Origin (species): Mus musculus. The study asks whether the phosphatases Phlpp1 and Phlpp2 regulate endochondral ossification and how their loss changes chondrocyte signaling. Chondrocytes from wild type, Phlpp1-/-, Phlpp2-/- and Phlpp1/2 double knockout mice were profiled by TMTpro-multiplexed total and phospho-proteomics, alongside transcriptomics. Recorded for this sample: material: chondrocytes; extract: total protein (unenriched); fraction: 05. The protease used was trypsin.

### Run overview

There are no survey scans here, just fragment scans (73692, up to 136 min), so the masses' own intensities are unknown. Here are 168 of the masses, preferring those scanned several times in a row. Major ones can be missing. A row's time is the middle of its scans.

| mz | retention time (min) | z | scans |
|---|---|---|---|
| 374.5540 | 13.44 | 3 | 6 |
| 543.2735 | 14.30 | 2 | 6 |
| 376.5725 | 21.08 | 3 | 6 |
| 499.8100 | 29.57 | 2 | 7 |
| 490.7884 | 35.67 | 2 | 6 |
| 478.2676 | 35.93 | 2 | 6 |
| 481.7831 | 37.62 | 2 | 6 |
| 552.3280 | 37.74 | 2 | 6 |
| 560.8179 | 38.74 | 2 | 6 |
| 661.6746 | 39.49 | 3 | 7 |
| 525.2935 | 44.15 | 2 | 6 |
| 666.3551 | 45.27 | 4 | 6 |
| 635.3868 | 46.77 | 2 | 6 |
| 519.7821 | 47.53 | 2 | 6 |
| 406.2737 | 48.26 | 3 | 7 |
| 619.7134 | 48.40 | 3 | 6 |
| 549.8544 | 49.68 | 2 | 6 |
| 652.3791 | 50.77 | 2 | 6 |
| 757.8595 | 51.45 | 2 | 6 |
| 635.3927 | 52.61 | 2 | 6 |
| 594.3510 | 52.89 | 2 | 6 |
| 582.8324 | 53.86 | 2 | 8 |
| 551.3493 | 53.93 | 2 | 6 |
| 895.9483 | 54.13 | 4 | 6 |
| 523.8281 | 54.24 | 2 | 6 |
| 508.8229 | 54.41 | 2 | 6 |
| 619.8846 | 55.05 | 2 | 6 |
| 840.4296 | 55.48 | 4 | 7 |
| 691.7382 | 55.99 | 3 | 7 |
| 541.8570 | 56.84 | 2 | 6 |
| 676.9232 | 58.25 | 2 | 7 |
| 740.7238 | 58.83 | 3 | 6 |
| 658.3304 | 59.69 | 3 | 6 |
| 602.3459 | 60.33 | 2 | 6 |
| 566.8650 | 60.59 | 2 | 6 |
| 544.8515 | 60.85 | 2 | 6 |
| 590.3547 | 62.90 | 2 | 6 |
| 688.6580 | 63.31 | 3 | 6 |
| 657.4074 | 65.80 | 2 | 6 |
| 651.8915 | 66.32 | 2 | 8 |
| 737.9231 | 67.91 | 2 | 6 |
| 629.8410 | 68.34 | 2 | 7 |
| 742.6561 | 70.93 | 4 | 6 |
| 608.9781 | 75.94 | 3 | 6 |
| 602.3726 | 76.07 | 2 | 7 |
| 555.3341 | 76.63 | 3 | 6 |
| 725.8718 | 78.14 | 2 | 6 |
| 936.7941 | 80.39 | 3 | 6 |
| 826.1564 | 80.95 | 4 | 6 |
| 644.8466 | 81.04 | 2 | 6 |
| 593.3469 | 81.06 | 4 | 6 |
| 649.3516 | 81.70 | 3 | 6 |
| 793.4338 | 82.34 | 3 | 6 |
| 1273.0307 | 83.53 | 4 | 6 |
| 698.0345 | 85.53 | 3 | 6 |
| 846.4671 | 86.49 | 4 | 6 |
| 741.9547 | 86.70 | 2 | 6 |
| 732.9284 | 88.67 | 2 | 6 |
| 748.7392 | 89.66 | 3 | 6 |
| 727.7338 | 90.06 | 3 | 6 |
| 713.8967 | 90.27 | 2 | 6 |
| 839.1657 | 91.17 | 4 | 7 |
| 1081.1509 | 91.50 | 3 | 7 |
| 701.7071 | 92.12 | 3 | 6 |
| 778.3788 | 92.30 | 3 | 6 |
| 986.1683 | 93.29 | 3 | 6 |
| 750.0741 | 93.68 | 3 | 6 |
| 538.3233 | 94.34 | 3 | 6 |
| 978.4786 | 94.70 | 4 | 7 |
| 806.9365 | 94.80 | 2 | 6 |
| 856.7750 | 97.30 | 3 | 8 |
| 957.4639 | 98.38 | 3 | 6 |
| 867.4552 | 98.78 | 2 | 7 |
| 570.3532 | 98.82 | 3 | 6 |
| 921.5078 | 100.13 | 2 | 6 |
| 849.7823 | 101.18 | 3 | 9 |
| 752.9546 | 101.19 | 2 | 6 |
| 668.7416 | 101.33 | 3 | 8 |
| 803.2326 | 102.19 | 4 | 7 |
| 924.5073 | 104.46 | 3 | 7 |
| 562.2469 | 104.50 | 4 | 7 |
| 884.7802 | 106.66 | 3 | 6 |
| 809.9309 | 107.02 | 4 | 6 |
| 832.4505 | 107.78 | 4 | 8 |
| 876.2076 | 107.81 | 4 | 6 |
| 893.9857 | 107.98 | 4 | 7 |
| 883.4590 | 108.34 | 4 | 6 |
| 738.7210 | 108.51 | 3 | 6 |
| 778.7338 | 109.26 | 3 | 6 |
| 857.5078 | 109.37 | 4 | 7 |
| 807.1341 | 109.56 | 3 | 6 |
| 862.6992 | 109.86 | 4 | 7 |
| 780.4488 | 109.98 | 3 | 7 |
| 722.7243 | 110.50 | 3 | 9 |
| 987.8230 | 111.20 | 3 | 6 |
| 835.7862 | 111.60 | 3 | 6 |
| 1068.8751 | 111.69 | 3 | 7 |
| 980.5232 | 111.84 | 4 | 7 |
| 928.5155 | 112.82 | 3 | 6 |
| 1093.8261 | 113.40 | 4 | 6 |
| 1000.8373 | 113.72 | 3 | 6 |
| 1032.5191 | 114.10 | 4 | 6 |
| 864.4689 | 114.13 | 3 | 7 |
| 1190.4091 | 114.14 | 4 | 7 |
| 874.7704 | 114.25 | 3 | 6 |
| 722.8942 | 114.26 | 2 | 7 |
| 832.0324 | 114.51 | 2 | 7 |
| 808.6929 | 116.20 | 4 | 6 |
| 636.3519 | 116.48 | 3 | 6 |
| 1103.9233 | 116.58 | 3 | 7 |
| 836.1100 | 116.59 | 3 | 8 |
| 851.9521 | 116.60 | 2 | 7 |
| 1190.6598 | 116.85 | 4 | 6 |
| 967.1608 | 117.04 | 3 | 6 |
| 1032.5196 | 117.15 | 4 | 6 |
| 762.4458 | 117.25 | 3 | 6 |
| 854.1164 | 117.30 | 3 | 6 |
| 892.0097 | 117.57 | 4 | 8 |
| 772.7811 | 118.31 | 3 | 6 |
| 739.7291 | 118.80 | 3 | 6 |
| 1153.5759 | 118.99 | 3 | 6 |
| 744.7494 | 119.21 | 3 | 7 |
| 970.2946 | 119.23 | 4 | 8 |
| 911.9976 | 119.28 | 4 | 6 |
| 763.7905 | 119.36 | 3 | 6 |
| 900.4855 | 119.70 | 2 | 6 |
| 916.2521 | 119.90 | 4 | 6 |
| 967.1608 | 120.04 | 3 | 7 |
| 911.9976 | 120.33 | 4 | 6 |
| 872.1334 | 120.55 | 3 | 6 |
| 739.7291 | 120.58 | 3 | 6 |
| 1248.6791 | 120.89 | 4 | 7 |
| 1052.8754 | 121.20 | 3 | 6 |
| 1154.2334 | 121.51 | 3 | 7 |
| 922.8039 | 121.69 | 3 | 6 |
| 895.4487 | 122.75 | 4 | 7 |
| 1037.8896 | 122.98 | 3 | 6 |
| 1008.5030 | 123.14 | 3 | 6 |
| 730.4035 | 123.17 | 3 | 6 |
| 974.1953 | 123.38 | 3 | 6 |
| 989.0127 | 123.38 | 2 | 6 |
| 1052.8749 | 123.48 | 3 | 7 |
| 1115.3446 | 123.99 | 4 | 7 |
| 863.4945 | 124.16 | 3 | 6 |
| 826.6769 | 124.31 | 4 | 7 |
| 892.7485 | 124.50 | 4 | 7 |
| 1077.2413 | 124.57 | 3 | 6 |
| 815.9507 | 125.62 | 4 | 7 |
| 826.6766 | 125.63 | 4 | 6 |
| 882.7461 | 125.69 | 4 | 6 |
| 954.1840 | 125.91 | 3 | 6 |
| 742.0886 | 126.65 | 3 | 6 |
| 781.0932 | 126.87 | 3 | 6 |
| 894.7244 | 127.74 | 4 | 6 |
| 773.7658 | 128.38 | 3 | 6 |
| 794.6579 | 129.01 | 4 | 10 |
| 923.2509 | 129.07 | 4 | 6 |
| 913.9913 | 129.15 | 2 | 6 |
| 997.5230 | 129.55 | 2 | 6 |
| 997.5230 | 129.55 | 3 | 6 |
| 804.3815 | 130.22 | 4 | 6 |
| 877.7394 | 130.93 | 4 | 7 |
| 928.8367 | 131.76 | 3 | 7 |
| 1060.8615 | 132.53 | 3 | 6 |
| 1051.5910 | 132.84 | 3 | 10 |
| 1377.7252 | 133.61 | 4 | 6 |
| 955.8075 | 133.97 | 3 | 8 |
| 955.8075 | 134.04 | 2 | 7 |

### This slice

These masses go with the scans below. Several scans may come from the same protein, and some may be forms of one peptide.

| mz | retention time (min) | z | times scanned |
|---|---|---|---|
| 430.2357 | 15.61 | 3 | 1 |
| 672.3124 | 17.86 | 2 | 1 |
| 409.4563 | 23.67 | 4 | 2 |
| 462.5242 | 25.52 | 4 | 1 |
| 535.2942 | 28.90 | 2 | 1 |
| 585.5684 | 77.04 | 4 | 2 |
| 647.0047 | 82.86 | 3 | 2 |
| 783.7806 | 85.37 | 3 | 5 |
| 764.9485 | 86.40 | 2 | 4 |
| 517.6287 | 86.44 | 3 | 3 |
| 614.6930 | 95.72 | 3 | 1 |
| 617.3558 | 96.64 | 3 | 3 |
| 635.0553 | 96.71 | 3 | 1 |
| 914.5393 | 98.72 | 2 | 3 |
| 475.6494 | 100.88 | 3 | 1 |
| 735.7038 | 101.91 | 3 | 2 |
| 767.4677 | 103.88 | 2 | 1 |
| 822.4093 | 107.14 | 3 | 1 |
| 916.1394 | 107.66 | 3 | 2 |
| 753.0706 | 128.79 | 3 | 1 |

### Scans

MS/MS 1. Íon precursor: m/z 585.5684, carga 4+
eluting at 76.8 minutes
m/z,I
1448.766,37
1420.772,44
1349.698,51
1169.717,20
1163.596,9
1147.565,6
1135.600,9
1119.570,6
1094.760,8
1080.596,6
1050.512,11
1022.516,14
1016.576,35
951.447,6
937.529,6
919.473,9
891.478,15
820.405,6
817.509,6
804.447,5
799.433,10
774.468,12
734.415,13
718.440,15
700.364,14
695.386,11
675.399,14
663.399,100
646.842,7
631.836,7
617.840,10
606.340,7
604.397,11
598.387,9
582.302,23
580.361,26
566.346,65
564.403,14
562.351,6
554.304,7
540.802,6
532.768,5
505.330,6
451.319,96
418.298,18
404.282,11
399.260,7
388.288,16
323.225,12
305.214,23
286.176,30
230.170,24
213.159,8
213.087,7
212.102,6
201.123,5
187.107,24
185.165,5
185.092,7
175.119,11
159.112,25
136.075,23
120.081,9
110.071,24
Peak labels: 451.319 is y1; 566.346 is y2; 663.399 is y3; 187.107 is b2; 286.176 is b3; 399.260 is b4; 1080.596 is b10; 540.802 is b10++; 646.842 is b12++; 1349.698 is b13; 1448.766 is b14; 159.112 is a2; 1420.772 is a14; 185.092 is PD-CO internal; 185.165 is VL-CO internal; 213.087 is PD internal; 213.159 is VL internal; 110.071 is Imm-H; 305.214 is whole tag
Rank 1: SVVLMSHLGRPDGVPMPDK(tmtpro)
ID confidence: 0.99
Also possible: none

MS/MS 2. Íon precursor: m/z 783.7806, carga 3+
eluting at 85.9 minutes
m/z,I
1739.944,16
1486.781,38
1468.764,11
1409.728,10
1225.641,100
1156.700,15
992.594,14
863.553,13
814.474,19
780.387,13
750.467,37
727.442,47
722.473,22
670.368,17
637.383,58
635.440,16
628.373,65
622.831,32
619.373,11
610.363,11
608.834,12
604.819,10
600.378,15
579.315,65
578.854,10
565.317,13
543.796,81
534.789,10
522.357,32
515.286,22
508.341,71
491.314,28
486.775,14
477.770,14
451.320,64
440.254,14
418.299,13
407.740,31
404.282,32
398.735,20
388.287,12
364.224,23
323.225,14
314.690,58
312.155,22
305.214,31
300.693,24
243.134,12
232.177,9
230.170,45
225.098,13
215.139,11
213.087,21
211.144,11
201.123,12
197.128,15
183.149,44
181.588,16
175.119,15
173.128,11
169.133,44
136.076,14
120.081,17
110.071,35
Peak labels: 451.320 is y1; 508.341 is y2; 637.383 is y3; 750.467 is y4; 863.553 is y5; 992.594 is y6; 404.282 is b1; 491.314 is b2; 628.373 is b3; 314.690 is b3++; 727.442 is b4; 364.224 is b4++; 814.474 is b5; 407.740 is b5++; 486.775 is b7++; 515.286 is b8++; 543.796 is b9++; 579.315 is b10++; 622.831 is b11++; 1486.781 is b13; 619.373 is y3-H2O; 610.363 is b3-H2O; 398.735 is b5-H2O++; 477.770 is b7-H2O++; 534.789 is b9-H2O++; 670.368 is b12-H2O++; 1468.764 is b13-H2O; 600.378 is a3; 173.128 is SL-CO internal; 201.123 is SL internal; 215.139 is LE-CO internal; 225.098 is SH internal; 243.134 is LE internal; 110.071 is Imm-H; 305.214 is whole tag
Rank 1: (tmtpro)-VSHVSTGGGASLELLEGK(tmtpro)
ID confidence: 0.99
Also possible: none

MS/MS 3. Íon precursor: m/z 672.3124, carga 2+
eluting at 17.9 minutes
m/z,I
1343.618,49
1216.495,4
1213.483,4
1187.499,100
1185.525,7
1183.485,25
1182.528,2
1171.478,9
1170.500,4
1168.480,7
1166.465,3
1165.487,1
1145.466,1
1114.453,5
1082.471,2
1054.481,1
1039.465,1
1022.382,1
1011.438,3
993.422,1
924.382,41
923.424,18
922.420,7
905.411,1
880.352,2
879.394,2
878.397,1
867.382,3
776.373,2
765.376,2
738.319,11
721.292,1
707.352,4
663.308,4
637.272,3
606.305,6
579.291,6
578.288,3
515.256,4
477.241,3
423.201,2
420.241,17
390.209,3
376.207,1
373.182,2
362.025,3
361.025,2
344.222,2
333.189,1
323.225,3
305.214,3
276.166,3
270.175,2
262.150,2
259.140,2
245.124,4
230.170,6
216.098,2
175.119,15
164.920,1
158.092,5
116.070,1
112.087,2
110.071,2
Peak labels: 175.119 is y1; 262.150 is y2; 333.189 is y3; 390.209 is y4; 477.241 is y5; 637.272 is y6; 738.319 is y7; 924.382 is y9; 420.241 is b1; 606.305 is b3; 707.352 is b4; 867.382 is b5; 1011.438 is b7; 1082.471 is b8; 158.092 is y1-NH3; 245.124 is y2-NH3; 373.182 is y4-NH3; 721.292 is y7-NH3; 993.422 is b7-H2O; 1054.481 is a8; 663.308 is parent-H2O++; 1343.618 is parent; 216.098 is SGA internal; 112.087 is Imm-R-NH3; 305.214 is whole tag
Rank 1: (tmtpro)-DGETC(cam)SGASR
ID confidence: 0.99
Also possible: none

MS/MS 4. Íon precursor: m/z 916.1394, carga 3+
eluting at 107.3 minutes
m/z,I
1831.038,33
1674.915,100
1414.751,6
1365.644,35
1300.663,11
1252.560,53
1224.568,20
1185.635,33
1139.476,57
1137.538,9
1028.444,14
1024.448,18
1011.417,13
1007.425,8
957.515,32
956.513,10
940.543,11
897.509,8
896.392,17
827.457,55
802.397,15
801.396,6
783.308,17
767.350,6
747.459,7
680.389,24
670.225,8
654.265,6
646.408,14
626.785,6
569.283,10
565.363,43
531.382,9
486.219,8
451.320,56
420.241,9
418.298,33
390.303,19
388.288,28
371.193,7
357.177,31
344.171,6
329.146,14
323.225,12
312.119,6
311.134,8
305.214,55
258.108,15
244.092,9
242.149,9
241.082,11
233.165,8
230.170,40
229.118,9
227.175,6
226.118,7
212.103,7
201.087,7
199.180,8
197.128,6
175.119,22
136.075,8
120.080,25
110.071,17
Peak labels: 451.320 is y1; 565.363 is y2; 680.389 is y3; 827.457 is y4; 940.543 is y5; 229.118 is b2; 357.177 is b3; 1011.417 is b8; 1139.476 is b9; 1252.560 is b10; 626.785 is b10++; 1365.644 is b11; 1224.568 is a10; 311.134 is QEA-H2O internal; 329.146 is QEA internal; 371.193 is QLE internal; 486.219 is DQLE internal; 110.071 is Imm-H; 120.080 is Imm-F; 305.214 is whole tag
Rank 1: IDQLEC(cam)DHQLIQEALIFDNK(tmtpro)
ID confidence: 0.98
Also possible: none

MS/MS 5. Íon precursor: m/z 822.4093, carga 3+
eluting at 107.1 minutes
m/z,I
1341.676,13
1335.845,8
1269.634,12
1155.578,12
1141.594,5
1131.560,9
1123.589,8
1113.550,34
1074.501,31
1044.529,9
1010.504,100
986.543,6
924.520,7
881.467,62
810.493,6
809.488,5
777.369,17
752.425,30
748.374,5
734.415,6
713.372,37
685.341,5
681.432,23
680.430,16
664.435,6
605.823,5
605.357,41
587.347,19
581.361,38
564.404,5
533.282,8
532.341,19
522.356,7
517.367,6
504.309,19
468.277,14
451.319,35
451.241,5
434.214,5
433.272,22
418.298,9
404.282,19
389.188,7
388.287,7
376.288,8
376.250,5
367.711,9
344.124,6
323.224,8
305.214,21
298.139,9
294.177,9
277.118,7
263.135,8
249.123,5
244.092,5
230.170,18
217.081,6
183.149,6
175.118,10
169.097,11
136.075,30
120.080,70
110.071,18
Peak labels: 263.135 is y2; 533.282 is y5; 777.369 is y7; 389.188 is y7++; 1074.501 is y10; 433.272 is b1; 504.309 is b2; 605.357 is b3; 752.425 is b4; 881.467 is b5; 1044.529 is b6; 1131.560 is b7; 713.372 is y7-CH4SO; 1010.504 is y10-CH4SO; 1123.589 is y11-CH4SO; 587.347 is b3-H2O; 734.415 is b4-H2O; 1113.550 is b7-H2O; 169.097 is PA internal; 249.123 is TF internal; 277.118 is FE internal; 298.139 is PAE internal; 120.080 is Imm-F; 136.075 is Imm-Y; 305.214 is whole tag
Rank 1: (tmtpro)-QATFEYSFIPAEPM(ox)GGRPF
ID confidence: 0.90
Also possible: (tmtpro)-QATFEYSFIPAEP(ox)MGGRPF (0.10)
The site of the modification is ambiguous.

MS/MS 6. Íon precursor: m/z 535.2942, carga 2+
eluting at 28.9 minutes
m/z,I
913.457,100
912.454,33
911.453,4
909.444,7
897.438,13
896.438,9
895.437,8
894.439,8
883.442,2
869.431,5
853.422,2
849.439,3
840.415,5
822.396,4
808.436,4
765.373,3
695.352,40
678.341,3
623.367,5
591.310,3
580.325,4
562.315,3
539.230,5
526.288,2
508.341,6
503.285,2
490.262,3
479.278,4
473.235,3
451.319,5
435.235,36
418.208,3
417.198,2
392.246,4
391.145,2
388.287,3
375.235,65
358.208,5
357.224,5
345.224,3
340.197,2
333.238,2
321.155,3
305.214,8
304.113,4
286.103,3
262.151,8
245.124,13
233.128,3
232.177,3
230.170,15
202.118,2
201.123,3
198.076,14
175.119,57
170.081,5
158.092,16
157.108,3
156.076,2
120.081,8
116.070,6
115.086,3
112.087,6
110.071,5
Peak labels: 175.119 is y1; 262.151 is y2; 375.235 is y3; 490.262 is y4; 591.310 is y5; 678.341 is y6; 392.246 is b1; 479.278 is b2; 580.325 is b3; 695.352 is b4; 808.436 is b5; 157.108 is y1-H2O; 158.092 is y1-NH3; 245.124 is y2-NH3; 357.224 is y3-H2O; 358.208 is y3-NH3; 473.235 is y4-NH3; 562.315 is b3-H2O; 526.288 is parent-H2O++; 286.103 is STD-H2O internal; 304.113 is STD internal; 417.198 is STDL internal; 112.087 is Imm-R-NH3; 305.214 is whole tag
Rank 1: (tmtpro)-SSTDLSR
ID confidence: 0.95
Also possible: none

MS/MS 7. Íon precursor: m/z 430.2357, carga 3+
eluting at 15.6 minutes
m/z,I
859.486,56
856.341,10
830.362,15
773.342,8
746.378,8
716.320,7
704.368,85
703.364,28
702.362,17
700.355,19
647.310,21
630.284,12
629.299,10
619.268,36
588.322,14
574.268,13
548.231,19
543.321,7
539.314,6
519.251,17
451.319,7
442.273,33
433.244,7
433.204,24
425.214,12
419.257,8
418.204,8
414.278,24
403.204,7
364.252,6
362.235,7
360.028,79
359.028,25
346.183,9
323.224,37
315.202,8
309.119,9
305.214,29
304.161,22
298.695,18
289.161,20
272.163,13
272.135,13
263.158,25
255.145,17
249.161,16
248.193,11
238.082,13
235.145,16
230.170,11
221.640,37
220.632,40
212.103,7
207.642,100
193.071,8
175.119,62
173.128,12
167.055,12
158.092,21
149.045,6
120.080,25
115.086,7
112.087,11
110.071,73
Peak labels: 175.119 is y1; 289.161 is y2; 418.204 is y3; 519.251 is y4; 647.310 is y5; 746.378 is y6; 442.273 is b1; 221.640 is b1++; 543.321 is b2; 272.163 is b2++; 158.092 is y1-NH3; 272.135 is y2-NH3; 629.299 is y5-H2O; 630.284 is y5-NH3; 263.158 is b2-H2O++; 414.278 is a1; 110.071 is Imm-H; 112.087 is Imm-R-NH3; 305.214 is whole tag
Rank 1: (tmtpro)-HTVQTENR
ID confidence: 0.99
Also possible: none

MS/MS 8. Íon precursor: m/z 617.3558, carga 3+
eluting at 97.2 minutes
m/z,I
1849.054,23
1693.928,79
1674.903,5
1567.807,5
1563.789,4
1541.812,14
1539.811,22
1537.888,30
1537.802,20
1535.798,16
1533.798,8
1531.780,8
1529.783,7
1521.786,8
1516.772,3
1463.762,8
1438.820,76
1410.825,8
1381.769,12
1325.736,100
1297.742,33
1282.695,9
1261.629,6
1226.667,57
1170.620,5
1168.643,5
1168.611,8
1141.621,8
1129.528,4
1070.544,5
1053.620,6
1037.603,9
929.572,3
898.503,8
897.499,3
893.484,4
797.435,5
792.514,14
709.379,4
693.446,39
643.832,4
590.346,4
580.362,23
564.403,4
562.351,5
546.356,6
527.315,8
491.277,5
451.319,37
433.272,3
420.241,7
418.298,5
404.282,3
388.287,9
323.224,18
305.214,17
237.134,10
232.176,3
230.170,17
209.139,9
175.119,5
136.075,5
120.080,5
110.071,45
Peak labels: -
Rank 1: no confident match

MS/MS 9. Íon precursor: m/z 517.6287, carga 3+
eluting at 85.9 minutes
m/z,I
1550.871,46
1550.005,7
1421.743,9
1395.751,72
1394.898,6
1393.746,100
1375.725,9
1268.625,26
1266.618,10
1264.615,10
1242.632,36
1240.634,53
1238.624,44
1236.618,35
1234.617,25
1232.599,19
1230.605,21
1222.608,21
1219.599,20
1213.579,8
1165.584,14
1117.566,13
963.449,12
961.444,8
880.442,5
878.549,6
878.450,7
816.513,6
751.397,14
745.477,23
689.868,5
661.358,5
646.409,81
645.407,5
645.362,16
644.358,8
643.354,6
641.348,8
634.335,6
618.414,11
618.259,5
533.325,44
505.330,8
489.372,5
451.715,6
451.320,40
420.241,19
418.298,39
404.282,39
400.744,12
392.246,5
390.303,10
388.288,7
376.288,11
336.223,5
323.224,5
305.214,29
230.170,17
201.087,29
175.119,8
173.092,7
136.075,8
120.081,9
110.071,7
Peak labels: -
Rank 1: none found

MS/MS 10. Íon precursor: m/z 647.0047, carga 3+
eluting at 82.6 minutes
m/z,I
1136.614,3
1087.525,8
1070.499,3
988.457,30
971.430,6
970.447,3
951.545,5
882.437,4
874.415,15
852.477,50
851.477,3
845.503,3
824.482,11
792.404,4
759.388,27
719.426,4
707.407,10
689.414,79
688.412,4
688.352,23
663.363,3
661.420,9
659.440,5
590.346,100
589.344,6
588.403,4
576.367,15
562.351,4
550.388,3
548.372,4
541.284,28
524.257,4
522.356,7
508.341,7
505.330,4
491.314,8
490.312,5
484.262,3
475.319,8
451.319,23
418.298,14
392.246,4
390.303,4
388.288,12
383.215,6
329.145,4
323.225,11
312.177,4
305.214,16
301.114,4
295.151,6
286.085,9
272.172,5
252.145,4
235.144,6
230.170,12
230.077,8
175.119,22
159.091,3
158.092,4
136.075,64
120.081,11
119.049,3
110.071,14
Peak labels: 175.119 is y1; 312.177 is y2; 383.215 is y3; 484.262 is y4; 541.284 is y5; 688.352 is y6; 759.388 is y7; 874.415 is y8; 988.457 is y9; 1087.525 is y10; 418.298 is b1; 475.319 is b2; 590.346 is b3; 689.414 is b4; 852.477 is b5; 951.545 is b6; 158.092 is y1-NH3; 295.151 is y2-NH3; 524.257 is y5-NH3; 970.447 is y9-H2O; 971.430 is y9-NH3; 1070.499 is y10-NH3; 390.303 is a1; 562.351 is a3; 661.420 is a4; 824.482 is a5; 230.077 is ND internal; 301.114 is NDA internal; 329.145 is VND internal; 110.071 is Imm-H; 120.081 is Imm-F; 136.075 is Imm-Y; 305.214 is whole tag
Rank 1: (tmtpro)-LGDVYVNDAFGTAHR
ID confidence: 0.99
Also possible: none

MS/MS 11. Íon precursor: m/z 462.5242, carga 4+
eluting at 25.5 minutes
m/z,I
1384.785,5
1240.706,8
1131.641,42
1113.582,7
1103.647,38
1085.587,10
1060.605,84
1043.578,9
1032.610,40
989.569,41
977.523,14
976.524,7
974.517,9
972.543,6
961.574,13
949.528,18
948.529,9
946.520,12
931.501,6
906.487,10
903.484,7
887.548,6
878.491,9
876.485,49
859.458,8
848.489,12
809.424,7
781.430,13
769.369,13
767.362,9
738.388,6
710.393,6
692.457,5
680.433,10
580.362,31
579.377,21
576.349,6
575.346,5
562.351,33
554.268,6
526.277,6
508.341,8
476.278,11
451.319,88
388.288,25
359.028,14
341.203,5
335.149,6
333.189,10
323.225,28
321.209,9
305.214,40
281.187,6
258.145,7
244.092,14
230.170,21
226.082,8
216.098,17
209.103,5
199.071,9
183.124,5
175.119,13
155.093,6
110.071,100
Peak labels: 451.319 is y1; 579.377 is y2; 876.485 is b5; 989.569 is b6; 1060.605 is b7; 1131.641 is b8; 562.351 is y2-NH3; 859.458 is b5-NH3; 972.543 is b6-NH3; 1043.578 is b7-NH3; 848.489 is a5; 961.574 is a6; 1032.610 is a7; 1103.647 is a8; 209.103 is AH internal; 216.098 is QS internal; 110.071 is Imm-H; 305.214 is whole tag
Rank 1: (tmtpro)-RAQSELAAHQK(tmtpro)
ID confidence: 0.99
Also possible: none

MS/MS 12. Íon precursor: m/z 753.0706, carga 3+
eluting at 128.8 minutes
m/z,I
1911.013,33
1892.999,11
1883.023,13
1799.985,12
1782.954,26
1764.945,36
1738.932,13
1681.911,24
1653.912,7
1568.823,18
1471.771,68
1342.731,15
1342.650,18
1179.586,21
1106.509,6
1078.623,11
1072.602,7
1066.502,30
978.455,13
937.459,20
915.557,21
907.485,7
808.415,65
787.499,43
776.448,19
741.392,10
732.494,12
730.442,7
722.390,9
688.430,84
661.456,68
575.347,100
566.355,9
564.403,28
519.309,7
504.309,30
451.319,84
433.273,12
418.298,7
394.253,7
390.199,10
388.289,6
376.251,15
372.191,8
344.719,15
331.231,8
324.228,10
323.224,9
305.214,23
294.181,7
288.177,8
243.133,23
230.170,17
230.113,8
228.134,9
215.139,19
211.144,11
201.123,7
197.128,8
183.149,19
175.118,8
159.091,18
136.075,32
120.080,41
Peak labels: 1066.502 is y10; 1179.586 is y11; 1342.650 is y12; 376.251 is b1; 504.309 is b2; 575.347 is b3; 688.430 is b4; 787.499 is b5; 915.557 is b6; 1078.623 is b7; 1342.731 is b9; 1471.771 is b10; 1568.823 is b11; 1681.911 is b12; 1782.954 is b13; 1911.013 is b14; 230.113 is y3-H2O; 1764.945 is b13-H2O; 1892.999 is b14-H2O; 1653.912 is a12; 1883.023 is a14; 183.149 is PL-CO internal; 197.128 is LT-H2O internal; 211.144 is PL internal; 215.139 is LT internal; 228.134 is VQ internal; 136.075 is Imm-Y; 305.214 is whole tag
Rank 1: (tmtpro)-AQALVQYLEEPLTQVAAS, carrying a sodium ion in place of a proton (+21.982 Da) at an undetermined site
ID confidence: 0.90
Also possible: none

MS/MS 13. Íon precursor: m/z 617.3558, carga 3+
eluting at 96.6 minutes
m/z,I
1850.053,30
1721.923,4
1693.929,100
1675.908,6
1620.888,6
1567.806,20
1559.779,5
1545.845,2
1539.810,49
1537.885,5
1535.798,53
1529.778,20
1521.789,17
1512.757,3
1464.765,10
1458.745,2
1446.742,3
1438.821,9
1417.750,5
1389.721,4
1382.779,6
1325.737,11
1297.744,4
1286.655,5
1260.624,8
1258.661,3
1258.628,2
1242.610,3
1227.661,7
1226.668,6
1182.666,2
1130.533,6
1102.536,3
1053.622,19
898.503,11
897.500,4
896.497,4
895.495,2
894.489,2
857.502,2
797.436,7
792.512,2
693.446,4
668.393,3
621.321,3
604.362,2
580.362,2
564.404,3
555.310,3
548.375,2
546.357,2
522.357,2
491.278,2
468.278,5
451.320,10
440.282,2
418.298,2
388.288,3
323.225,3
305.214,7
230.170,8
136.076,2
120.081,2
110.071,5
Peak labels: 451.320 is y1; 564.404 is y2; 857.502 is y5; 1053.622 is y7; 1182.666 is y8; 1382.779 is y10; 468.278 is b1; 555.310 is b2; 668.393 is b3; 797.436 is b4; 894.489 is b5; 1286.655 is b9; 440.282 is a1; 1258.661 is a9; 1850.053 is parent; 136.076 is Imm-Y; 305.214 is whole tag; 895.495 is b5 isotope
Rank 1: (tmtpro)-YSLEPVAAELK(tmtpro) and a sodium ion in place of a proton (+21.982 Da), position not fixed by the fragments
ID confidence: 0.40
Also possible: none

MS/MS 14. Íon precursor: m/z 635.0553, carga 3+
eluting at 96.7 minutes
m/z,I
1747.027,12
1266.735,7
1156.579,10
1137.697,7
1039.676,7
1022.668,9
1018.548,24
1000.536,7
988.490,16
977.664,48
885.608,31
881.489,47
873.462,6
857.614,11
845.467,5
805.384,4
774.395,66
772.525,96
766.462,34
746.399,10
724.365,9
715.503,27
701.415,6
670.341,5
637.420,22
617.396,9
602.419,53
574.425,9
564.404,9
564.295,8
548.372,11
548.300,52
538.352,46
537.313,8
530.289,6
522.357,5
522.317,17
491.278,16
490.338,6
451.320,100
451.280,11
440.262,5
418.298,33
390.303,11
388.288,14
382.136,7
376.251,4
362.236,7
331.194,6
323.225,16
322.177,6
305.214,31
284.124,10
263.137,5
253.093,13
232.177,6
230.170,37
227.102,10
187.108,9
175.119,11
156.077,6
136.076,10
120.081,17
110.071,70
Peak labels: 451.320 is y1; 538.352 is y2; 637.420 is y3; 766.462 is y4; 881.489 is y5; 1018.548 is y6; 418.298 is b1; 602.419 is b3; 715.503 is b4; 772.525 is b5; 885.608 is b6; 1022.668 is b7; 1137.697 is b8; 1266.735 is b9; 1000.536 is y6-H2O; 390.303 is a1; 574.425 is a3; 857.614 is a6; 187.108 is VS internal; 253.093 is HN(deam) internal; 382.136 is HN(deam)E internal; 110.071 is Imm-H; 305.214 is whole tag
Rank 1: (tmtpro)-LAILGIHN(deam)EVSK(tmtpro)
ID confidence: 0.99
Also possible: none

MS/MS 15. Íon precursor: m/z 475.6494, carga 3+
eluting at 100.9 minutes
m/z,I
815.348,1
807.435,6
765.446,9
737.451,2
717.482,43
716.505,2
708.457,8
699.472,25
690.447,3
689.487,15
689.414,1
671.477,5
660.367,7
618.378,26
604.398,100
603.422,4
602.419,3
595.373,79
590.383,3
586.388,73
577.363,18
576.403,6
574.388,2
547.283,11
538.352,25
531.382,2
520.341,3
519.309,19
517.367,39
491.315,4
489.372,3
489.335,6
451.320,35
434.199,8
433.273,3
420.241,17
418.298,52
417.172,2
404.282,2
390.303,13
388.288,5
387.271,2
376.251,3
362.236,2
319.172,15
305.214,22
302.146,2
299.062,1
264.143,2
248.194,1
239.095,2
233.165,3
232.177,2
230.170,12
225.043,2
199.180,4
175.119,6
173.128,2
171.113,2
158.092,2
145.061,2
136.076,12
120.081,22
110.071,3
Peak labels: 451.320 is y1; 538.352 is y2; 595.373 is y3; 708.457 is y4; 418.298 is b1; 517.367 is b2; 604.398 is b3; 717.482 is b4; 520.341 is y2-H2O; 577.363 is y3-H2O; 690.447 is y4-H2O; 586.388 is b3-H2O; 699.472 is b4-H2O; 390.303 is a1; 489.372 is a2; 576.403 is a3; 689.487 is a4; 145.061 is GS internal; 171.113 is IG internal; 305.214 is whole tag
Rank 1: (tmtpro)-LVSLIGSK(tmtpro)
ID confidence: 0.99
Also possible: none

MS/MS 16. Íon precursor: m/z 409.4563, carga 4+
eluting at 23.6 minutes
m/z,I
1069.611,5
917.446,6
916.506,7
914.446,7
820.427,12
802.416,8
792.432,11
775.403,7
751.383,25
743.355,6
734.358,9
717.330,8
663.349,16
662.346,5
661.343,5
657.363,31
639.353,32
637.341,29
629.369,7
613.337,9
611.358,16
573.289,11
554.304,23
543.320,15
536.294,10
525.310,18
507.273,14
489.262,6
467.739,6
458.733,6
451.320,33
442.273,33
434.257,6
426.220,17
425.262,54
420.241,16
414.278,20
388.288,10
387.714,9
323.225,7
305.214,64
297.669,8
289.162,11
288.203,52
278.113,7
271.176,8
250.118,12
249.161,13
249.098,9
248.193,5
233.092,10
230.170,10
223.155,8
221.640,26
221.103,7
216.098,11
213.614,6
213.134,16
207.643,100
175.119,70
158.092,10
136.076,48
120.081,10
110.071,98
Peak labels: 175.119 is y1; 288.203 is y2; 425.262 is y3; 213.134 is y3++; 554.304 is y4; 442.273 is b1; 221.640 is b1++; 543.320 is b2; 657.363 is b3; 820.427 is b4; 467.739 is b5++; 158.092 is y1-NH3; 271.176 is y2-NH3; 536.294 is y4-H2O; 637.341 is y5-CH4SO; 751.383 is y6-CH4SO; 914.446 is y7-CH4SO; 525.310 is b2-H2O; 639.353 is b3-H2O; 802.416 is b4-H2O; 917.446 is b5-NH3; 458.733 is b5-H2O++; 414.278 is a1; 629.369 is a3; 792.432 is a4; 216.098 is TN internal; 250.118 is NY-CO internal; 278.113 is NY internal; 110.071 is Imm-H; 136.076 is Imm-Y; 305.214 is whole tag
Rank 1: (tmtpro)-HTNYNM(ox)EHIR
ID confidence: 0.99
Also possible: none

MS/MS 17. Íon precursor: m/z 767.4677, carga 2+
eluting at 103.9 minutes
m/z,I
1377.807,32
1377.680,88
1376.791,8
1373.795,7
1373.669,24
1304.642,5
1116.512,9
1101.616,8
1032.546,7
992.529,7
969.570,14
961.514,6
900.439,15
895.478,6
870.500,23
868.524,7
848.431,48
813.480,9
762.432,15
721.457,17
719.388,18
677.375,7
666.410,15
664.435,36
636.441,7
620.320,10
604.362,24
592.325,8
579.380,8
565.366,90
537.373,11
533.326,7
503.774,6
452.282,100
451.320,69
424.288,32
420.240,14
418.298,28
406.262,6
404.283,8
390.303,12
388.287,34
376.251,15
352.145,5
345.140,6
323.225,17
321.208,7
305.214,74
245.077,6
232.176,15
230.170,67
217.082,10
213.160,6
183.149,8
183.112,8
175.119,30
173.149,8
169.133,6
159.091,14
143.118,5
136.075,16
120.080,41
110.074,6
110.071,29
Peak labels: 451.320 is y1; 666.410 is y3; 813.480 is y4; 870.500 is y5; 452.282 is b1; 565.366 is b2; 664.435 is b3; 721.457 is b4; 868.524 is b5; 969.570 is b6; 424.288 is a1; 537.373 is a2; 636.441 is a3; 120.080 is Imm-F; 305.214 is whole tag
Rank 1: (tmtpro)-FLVGFTNK(tmtpro)
ID confidence: 0.99
Also possible: none

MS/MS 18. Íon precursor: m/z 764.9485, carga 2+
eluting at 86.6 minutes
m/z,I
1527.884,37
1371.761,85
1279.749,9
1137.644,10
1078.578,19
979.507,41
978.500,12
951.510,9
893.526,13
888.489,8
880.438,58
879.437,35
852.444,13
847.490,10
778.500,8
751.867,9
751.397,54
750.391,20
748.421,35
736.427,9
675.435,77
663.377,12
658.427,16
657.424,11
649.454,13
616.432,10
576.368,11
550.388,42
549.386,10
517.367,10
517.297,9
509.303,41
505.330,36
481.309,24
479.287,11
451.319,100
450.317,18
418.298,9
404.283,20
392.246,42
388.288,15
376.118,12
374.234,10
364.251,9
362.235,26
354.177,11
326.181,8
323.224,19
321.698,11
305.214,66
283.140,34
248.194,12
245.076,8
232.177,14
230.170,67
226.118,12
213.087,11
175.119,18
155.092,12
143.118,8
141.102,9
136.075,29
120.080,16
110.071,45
Peak labels: 451.319 is y1; 550.388 is y2; 649.454 is y3; 778.500 is y4; 893.526 is y5; 1137.644 is y7; 392.246 is b1; 505.330 is b2; 751.397 is b4; 880.438 is b5; 979.507 is b6; 1078.578 is b7; 364.251 is a1; 852.444 is a5; 951.510 is a6; 376.118 is MDE internal; 305.214 is whole tag
Rank 1: (tmtpro)-SLMDEVVK(tmtpro)
ID confidence: 0.99
Also possible: none

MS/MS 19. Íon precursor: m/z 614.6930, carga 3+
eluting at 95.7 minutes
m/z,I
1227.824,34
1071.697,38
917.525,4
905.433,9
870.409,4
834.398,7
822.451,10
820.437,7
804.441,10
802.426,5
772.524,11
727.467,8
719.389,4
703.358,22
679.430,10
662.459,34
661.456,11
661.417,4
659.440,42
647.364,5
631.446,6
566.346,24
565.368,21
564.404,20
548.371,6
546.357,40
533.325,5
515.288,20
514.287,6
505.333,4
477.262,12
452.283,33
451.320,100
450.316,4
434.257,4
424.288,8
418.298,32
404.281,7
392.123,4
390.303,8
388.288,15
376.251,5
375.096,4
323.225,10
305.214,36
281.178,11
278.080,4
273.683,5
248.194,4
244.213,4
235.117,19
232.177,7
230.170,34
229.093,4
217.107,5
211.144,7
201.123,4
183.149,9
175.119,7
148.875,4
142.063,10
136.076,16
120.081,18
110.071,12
Peak labels: 451.320 is y1; 566.346 is y2; 679.430 is y3; 418.298 is b1; 546.357 is b2; 659.440 is b3; 772.524 is b4; 661.417 is y3-H2O; 390.303 is a1; 631.446 is a3; 392.123 is NNM(diox) internal; 305.214 is whole tag
Rank 1: (tmtpro)-IQLINNM(diox)LDK(tmtpro)
ID confidence: 0.90
Also possible: none

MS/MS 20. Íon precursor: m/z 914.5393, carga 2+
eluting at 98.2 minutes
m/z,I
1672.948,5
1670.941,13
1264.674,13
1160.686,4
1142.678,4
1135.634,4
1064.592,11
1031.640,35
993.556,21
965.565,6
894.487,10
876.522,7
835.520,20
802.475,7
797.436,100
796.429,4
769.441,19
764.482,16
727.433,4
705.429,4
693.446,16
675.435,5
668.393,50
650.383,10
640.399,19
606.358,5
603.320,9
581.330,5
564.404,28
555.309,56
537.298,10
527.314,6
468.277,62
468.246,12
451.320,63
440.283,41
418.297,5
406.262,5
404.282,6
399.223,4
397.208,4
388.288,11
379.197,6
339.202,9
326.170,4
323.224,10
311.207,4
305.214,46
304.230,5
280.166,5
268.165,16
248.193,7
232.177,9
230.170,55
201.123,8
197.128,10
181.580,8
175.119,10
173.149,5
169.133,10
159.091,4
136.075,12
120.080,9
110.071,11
Peak labels: 451.320 is y1; 564.404 is y2; 693.446 is y3; 764.482 is y4; 835.520 is y5; 1031.640 is y7; 1160.686 is y8; 468.277 is b1; 555.309 is b2; 668.393 is b3; 797.436 is b4; 894.487 is b5; 993.556 is b6; 1064.592 is b7; 1135.634 is b8; 1264.674 is b9; 675.435 is y3-H2O; 1142.678 is y8-H2O; 537.298 is b2-H2O; 650.383 is b3-H2O; 440.283 is a1; 527.314 is a2; 640.399 is a3; 769.441 is a4; 965.565 is a6; 169.133 is PV-CO internal; 197.128 is PV internal; 201.123 is SL internal; 268.165 is PVA internal; 326.170 is EPV internal; 339.202 is PVAA internal; 397.208 is EPVA internal; 468.246 is PVAAE internal; 581.330 is PVAAEL internal; 136.075 is Imm-Y; 305.214 is whole tag
Rank 1: (tmtpro)-YSLEPVAAELK(tmtpro)
ID confidence: 0.99
Also possible: none

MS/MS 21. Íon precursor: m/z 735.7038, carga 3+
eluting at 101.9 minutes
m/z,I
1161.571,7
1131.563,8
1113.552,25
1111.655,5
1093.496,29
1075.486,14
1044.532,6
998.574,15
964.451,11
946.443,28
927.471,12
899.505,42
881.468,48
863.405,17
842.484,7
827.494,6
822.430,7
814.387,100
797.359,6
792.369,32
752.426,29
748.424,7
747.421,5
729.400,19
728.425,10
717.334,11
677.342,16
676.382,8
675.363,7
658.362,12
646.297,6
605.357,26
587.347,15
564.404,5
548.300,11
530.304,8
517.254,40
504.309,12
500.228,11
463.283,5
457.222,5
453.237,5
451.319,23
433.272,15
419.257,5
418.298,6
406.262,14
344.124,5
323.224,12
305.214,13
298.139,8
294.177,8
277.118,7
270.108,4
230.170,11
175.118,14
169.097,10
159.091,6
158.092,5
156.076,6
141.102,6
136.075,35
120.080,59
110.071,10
Relative to scan 5, this peptide measures about 260.12 Da lighter. Shared peaks include that scan's b1, b2, b3, b4, b5, b6 and b7. Shifted by that mass: that scan's y7 to 517.254 (y5 here), y10 to 814.387 (y8 here).
Peak labels: 175.118 is y1; 517.254 is y5; 646.297 is y6; 717.334 is y7; 814.387 is y8; 927.471 is y9; 1161.571 is y11; 433.272 is b1; 504.309 is b2; 605.357 is b3; 752.426 is b4; 881.468 is b5; 1044.532 is b6; 1131.563 is b7; 158.092 is y1-NH3; 500.228 is y5-NH3; 797.359 is y8-NH3; 792.369 is y14-NH3++; 587.347 is b3-H2O; 1113.552 is b7-H2O; 141.102 is PA-CO internal; 169.097 is PA internal; 277.118 is FE internal; 298.139 is PAE internal; 120.080 is Imm-F; 136.075 is Imm-Y; 305.214 is whole tag
Rank 1: (tmtpro)-QATFEYSFIPAEPMGGR
ID confidence: 0.99
Also possible: none

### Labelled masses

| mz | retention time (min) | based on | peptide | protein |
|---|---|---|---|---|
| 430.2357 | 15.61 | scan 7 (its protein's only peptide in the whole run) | (tmtpro)-HTVQTENR | Dnajb9 (rests on one peptide) |
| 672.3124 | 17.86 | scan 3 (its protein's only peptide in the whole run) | (tmtpro)-DGETC(cam)SGASR | Bcdin3d (rests on one peptide) |
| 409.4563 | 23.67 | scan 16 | (tmtpro)-HTNYNM(ox)EHIR | Actn1 |
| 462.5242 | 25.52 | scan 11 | (tmtpro)-RAQSELAAHQK(tmtpro) | Psma1 |
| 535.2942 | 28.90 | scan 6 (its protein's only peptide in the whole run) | (tmtpro)-SSTDLSR | Mmp3 (rests on one peptide) |
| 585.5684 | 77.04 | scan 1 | SVVLMSHLGRPDGVPMPDK(tmtpro) | Pgk1 |
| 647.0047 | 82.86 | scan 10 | (tmtpro)-LGDVYVNDAFGTAHR | Pgk1 (or a close relative) |
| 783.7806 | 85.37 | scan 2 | (tmtpro)-VSHVSTGGGASLELLEGK(tmtpro) | Pgk1 (or a close relative) |
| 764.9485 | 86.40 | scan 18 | (tmtpro)-SLMDEVVK(tmtpro) | Pgk1 |
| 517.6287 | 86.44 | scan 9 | unknown | - |
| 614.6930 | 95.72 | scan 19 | (tmtpro)-IQLINNM(diox)LDK(tmtpro) | Pgk1 |
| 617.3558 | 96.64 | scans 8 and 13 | (tmtpro)-YSLEPVAAELK(tmtpro) and a sodium ion in place of a proton (+21.982 Da), position not fixed by the fragments (only a guess) | Pgk1, if the peptide is right |
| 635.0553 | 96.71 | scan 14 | (tmtpro)-LAILGIHN(deam)EVSK(tmtpro) | Actn1 |
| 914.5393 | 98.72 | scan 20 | (tmtpro)-YSLEPVAAELK(tmtpro) | Pgk1 |
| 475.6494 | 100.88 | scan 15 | (tmtpro)-LVSLIGSK(tmtpro) | Psma1 |
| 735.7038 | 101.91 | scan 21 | (tmtpro)-QATFEYSFIPAEPMGGR | Ssr1 |
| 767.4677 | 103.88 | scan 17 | (tmtpro)-FLVGFTNK(tmtpro) | Ssr1 |
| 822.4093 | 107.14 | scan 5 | (tmtpro)-QATFEYSFIPAEPM(ox)GGRPF (site uncertain) | Ssr1 |
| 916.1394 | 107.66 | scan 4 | IDQLEC(cam)DHQLIQEALIFDNK(tmtpro) | Actn1 |
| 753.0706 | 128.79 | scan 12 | (tmtpro)-AQALVQYLEEPLTQVAAS plus a sodium ion in place of a proton (+21.982 Da), site not determined | Lamtor2 |

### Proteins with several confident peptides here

- Scans 1, 2, 10, 18, 19 and 20: 6 peptides of Phosphoglycerate kinase 1 (Pgk1, P09411). These scans cover residues 57-86, 157-171, 221-230, 354-361 and 389-406 of its 417 residues. 2 of the peptides could also come from a close relative. Scan 13 may belong here too.
- Scans 4, 14 and 16: 3 peptides of Alpha-actinin-1 (Actn1, Q7TPR4). These scans cover residues 566-577 and 685-714 of its 892 residues.
- Scans 5, 17 and 21: 3 peptides of Translocon-associated protein subunit alpha (Ssr1, Q9CY50). These scans cover residues 103-110 and 151-169 of its 286 residues.
- Scans 11 and 15: 2 peptides of Proteasome subunit alpha type-1 (Psma1, Q9R1P4). These scans cover residues 51-61 and 108-115 of its 263 residues.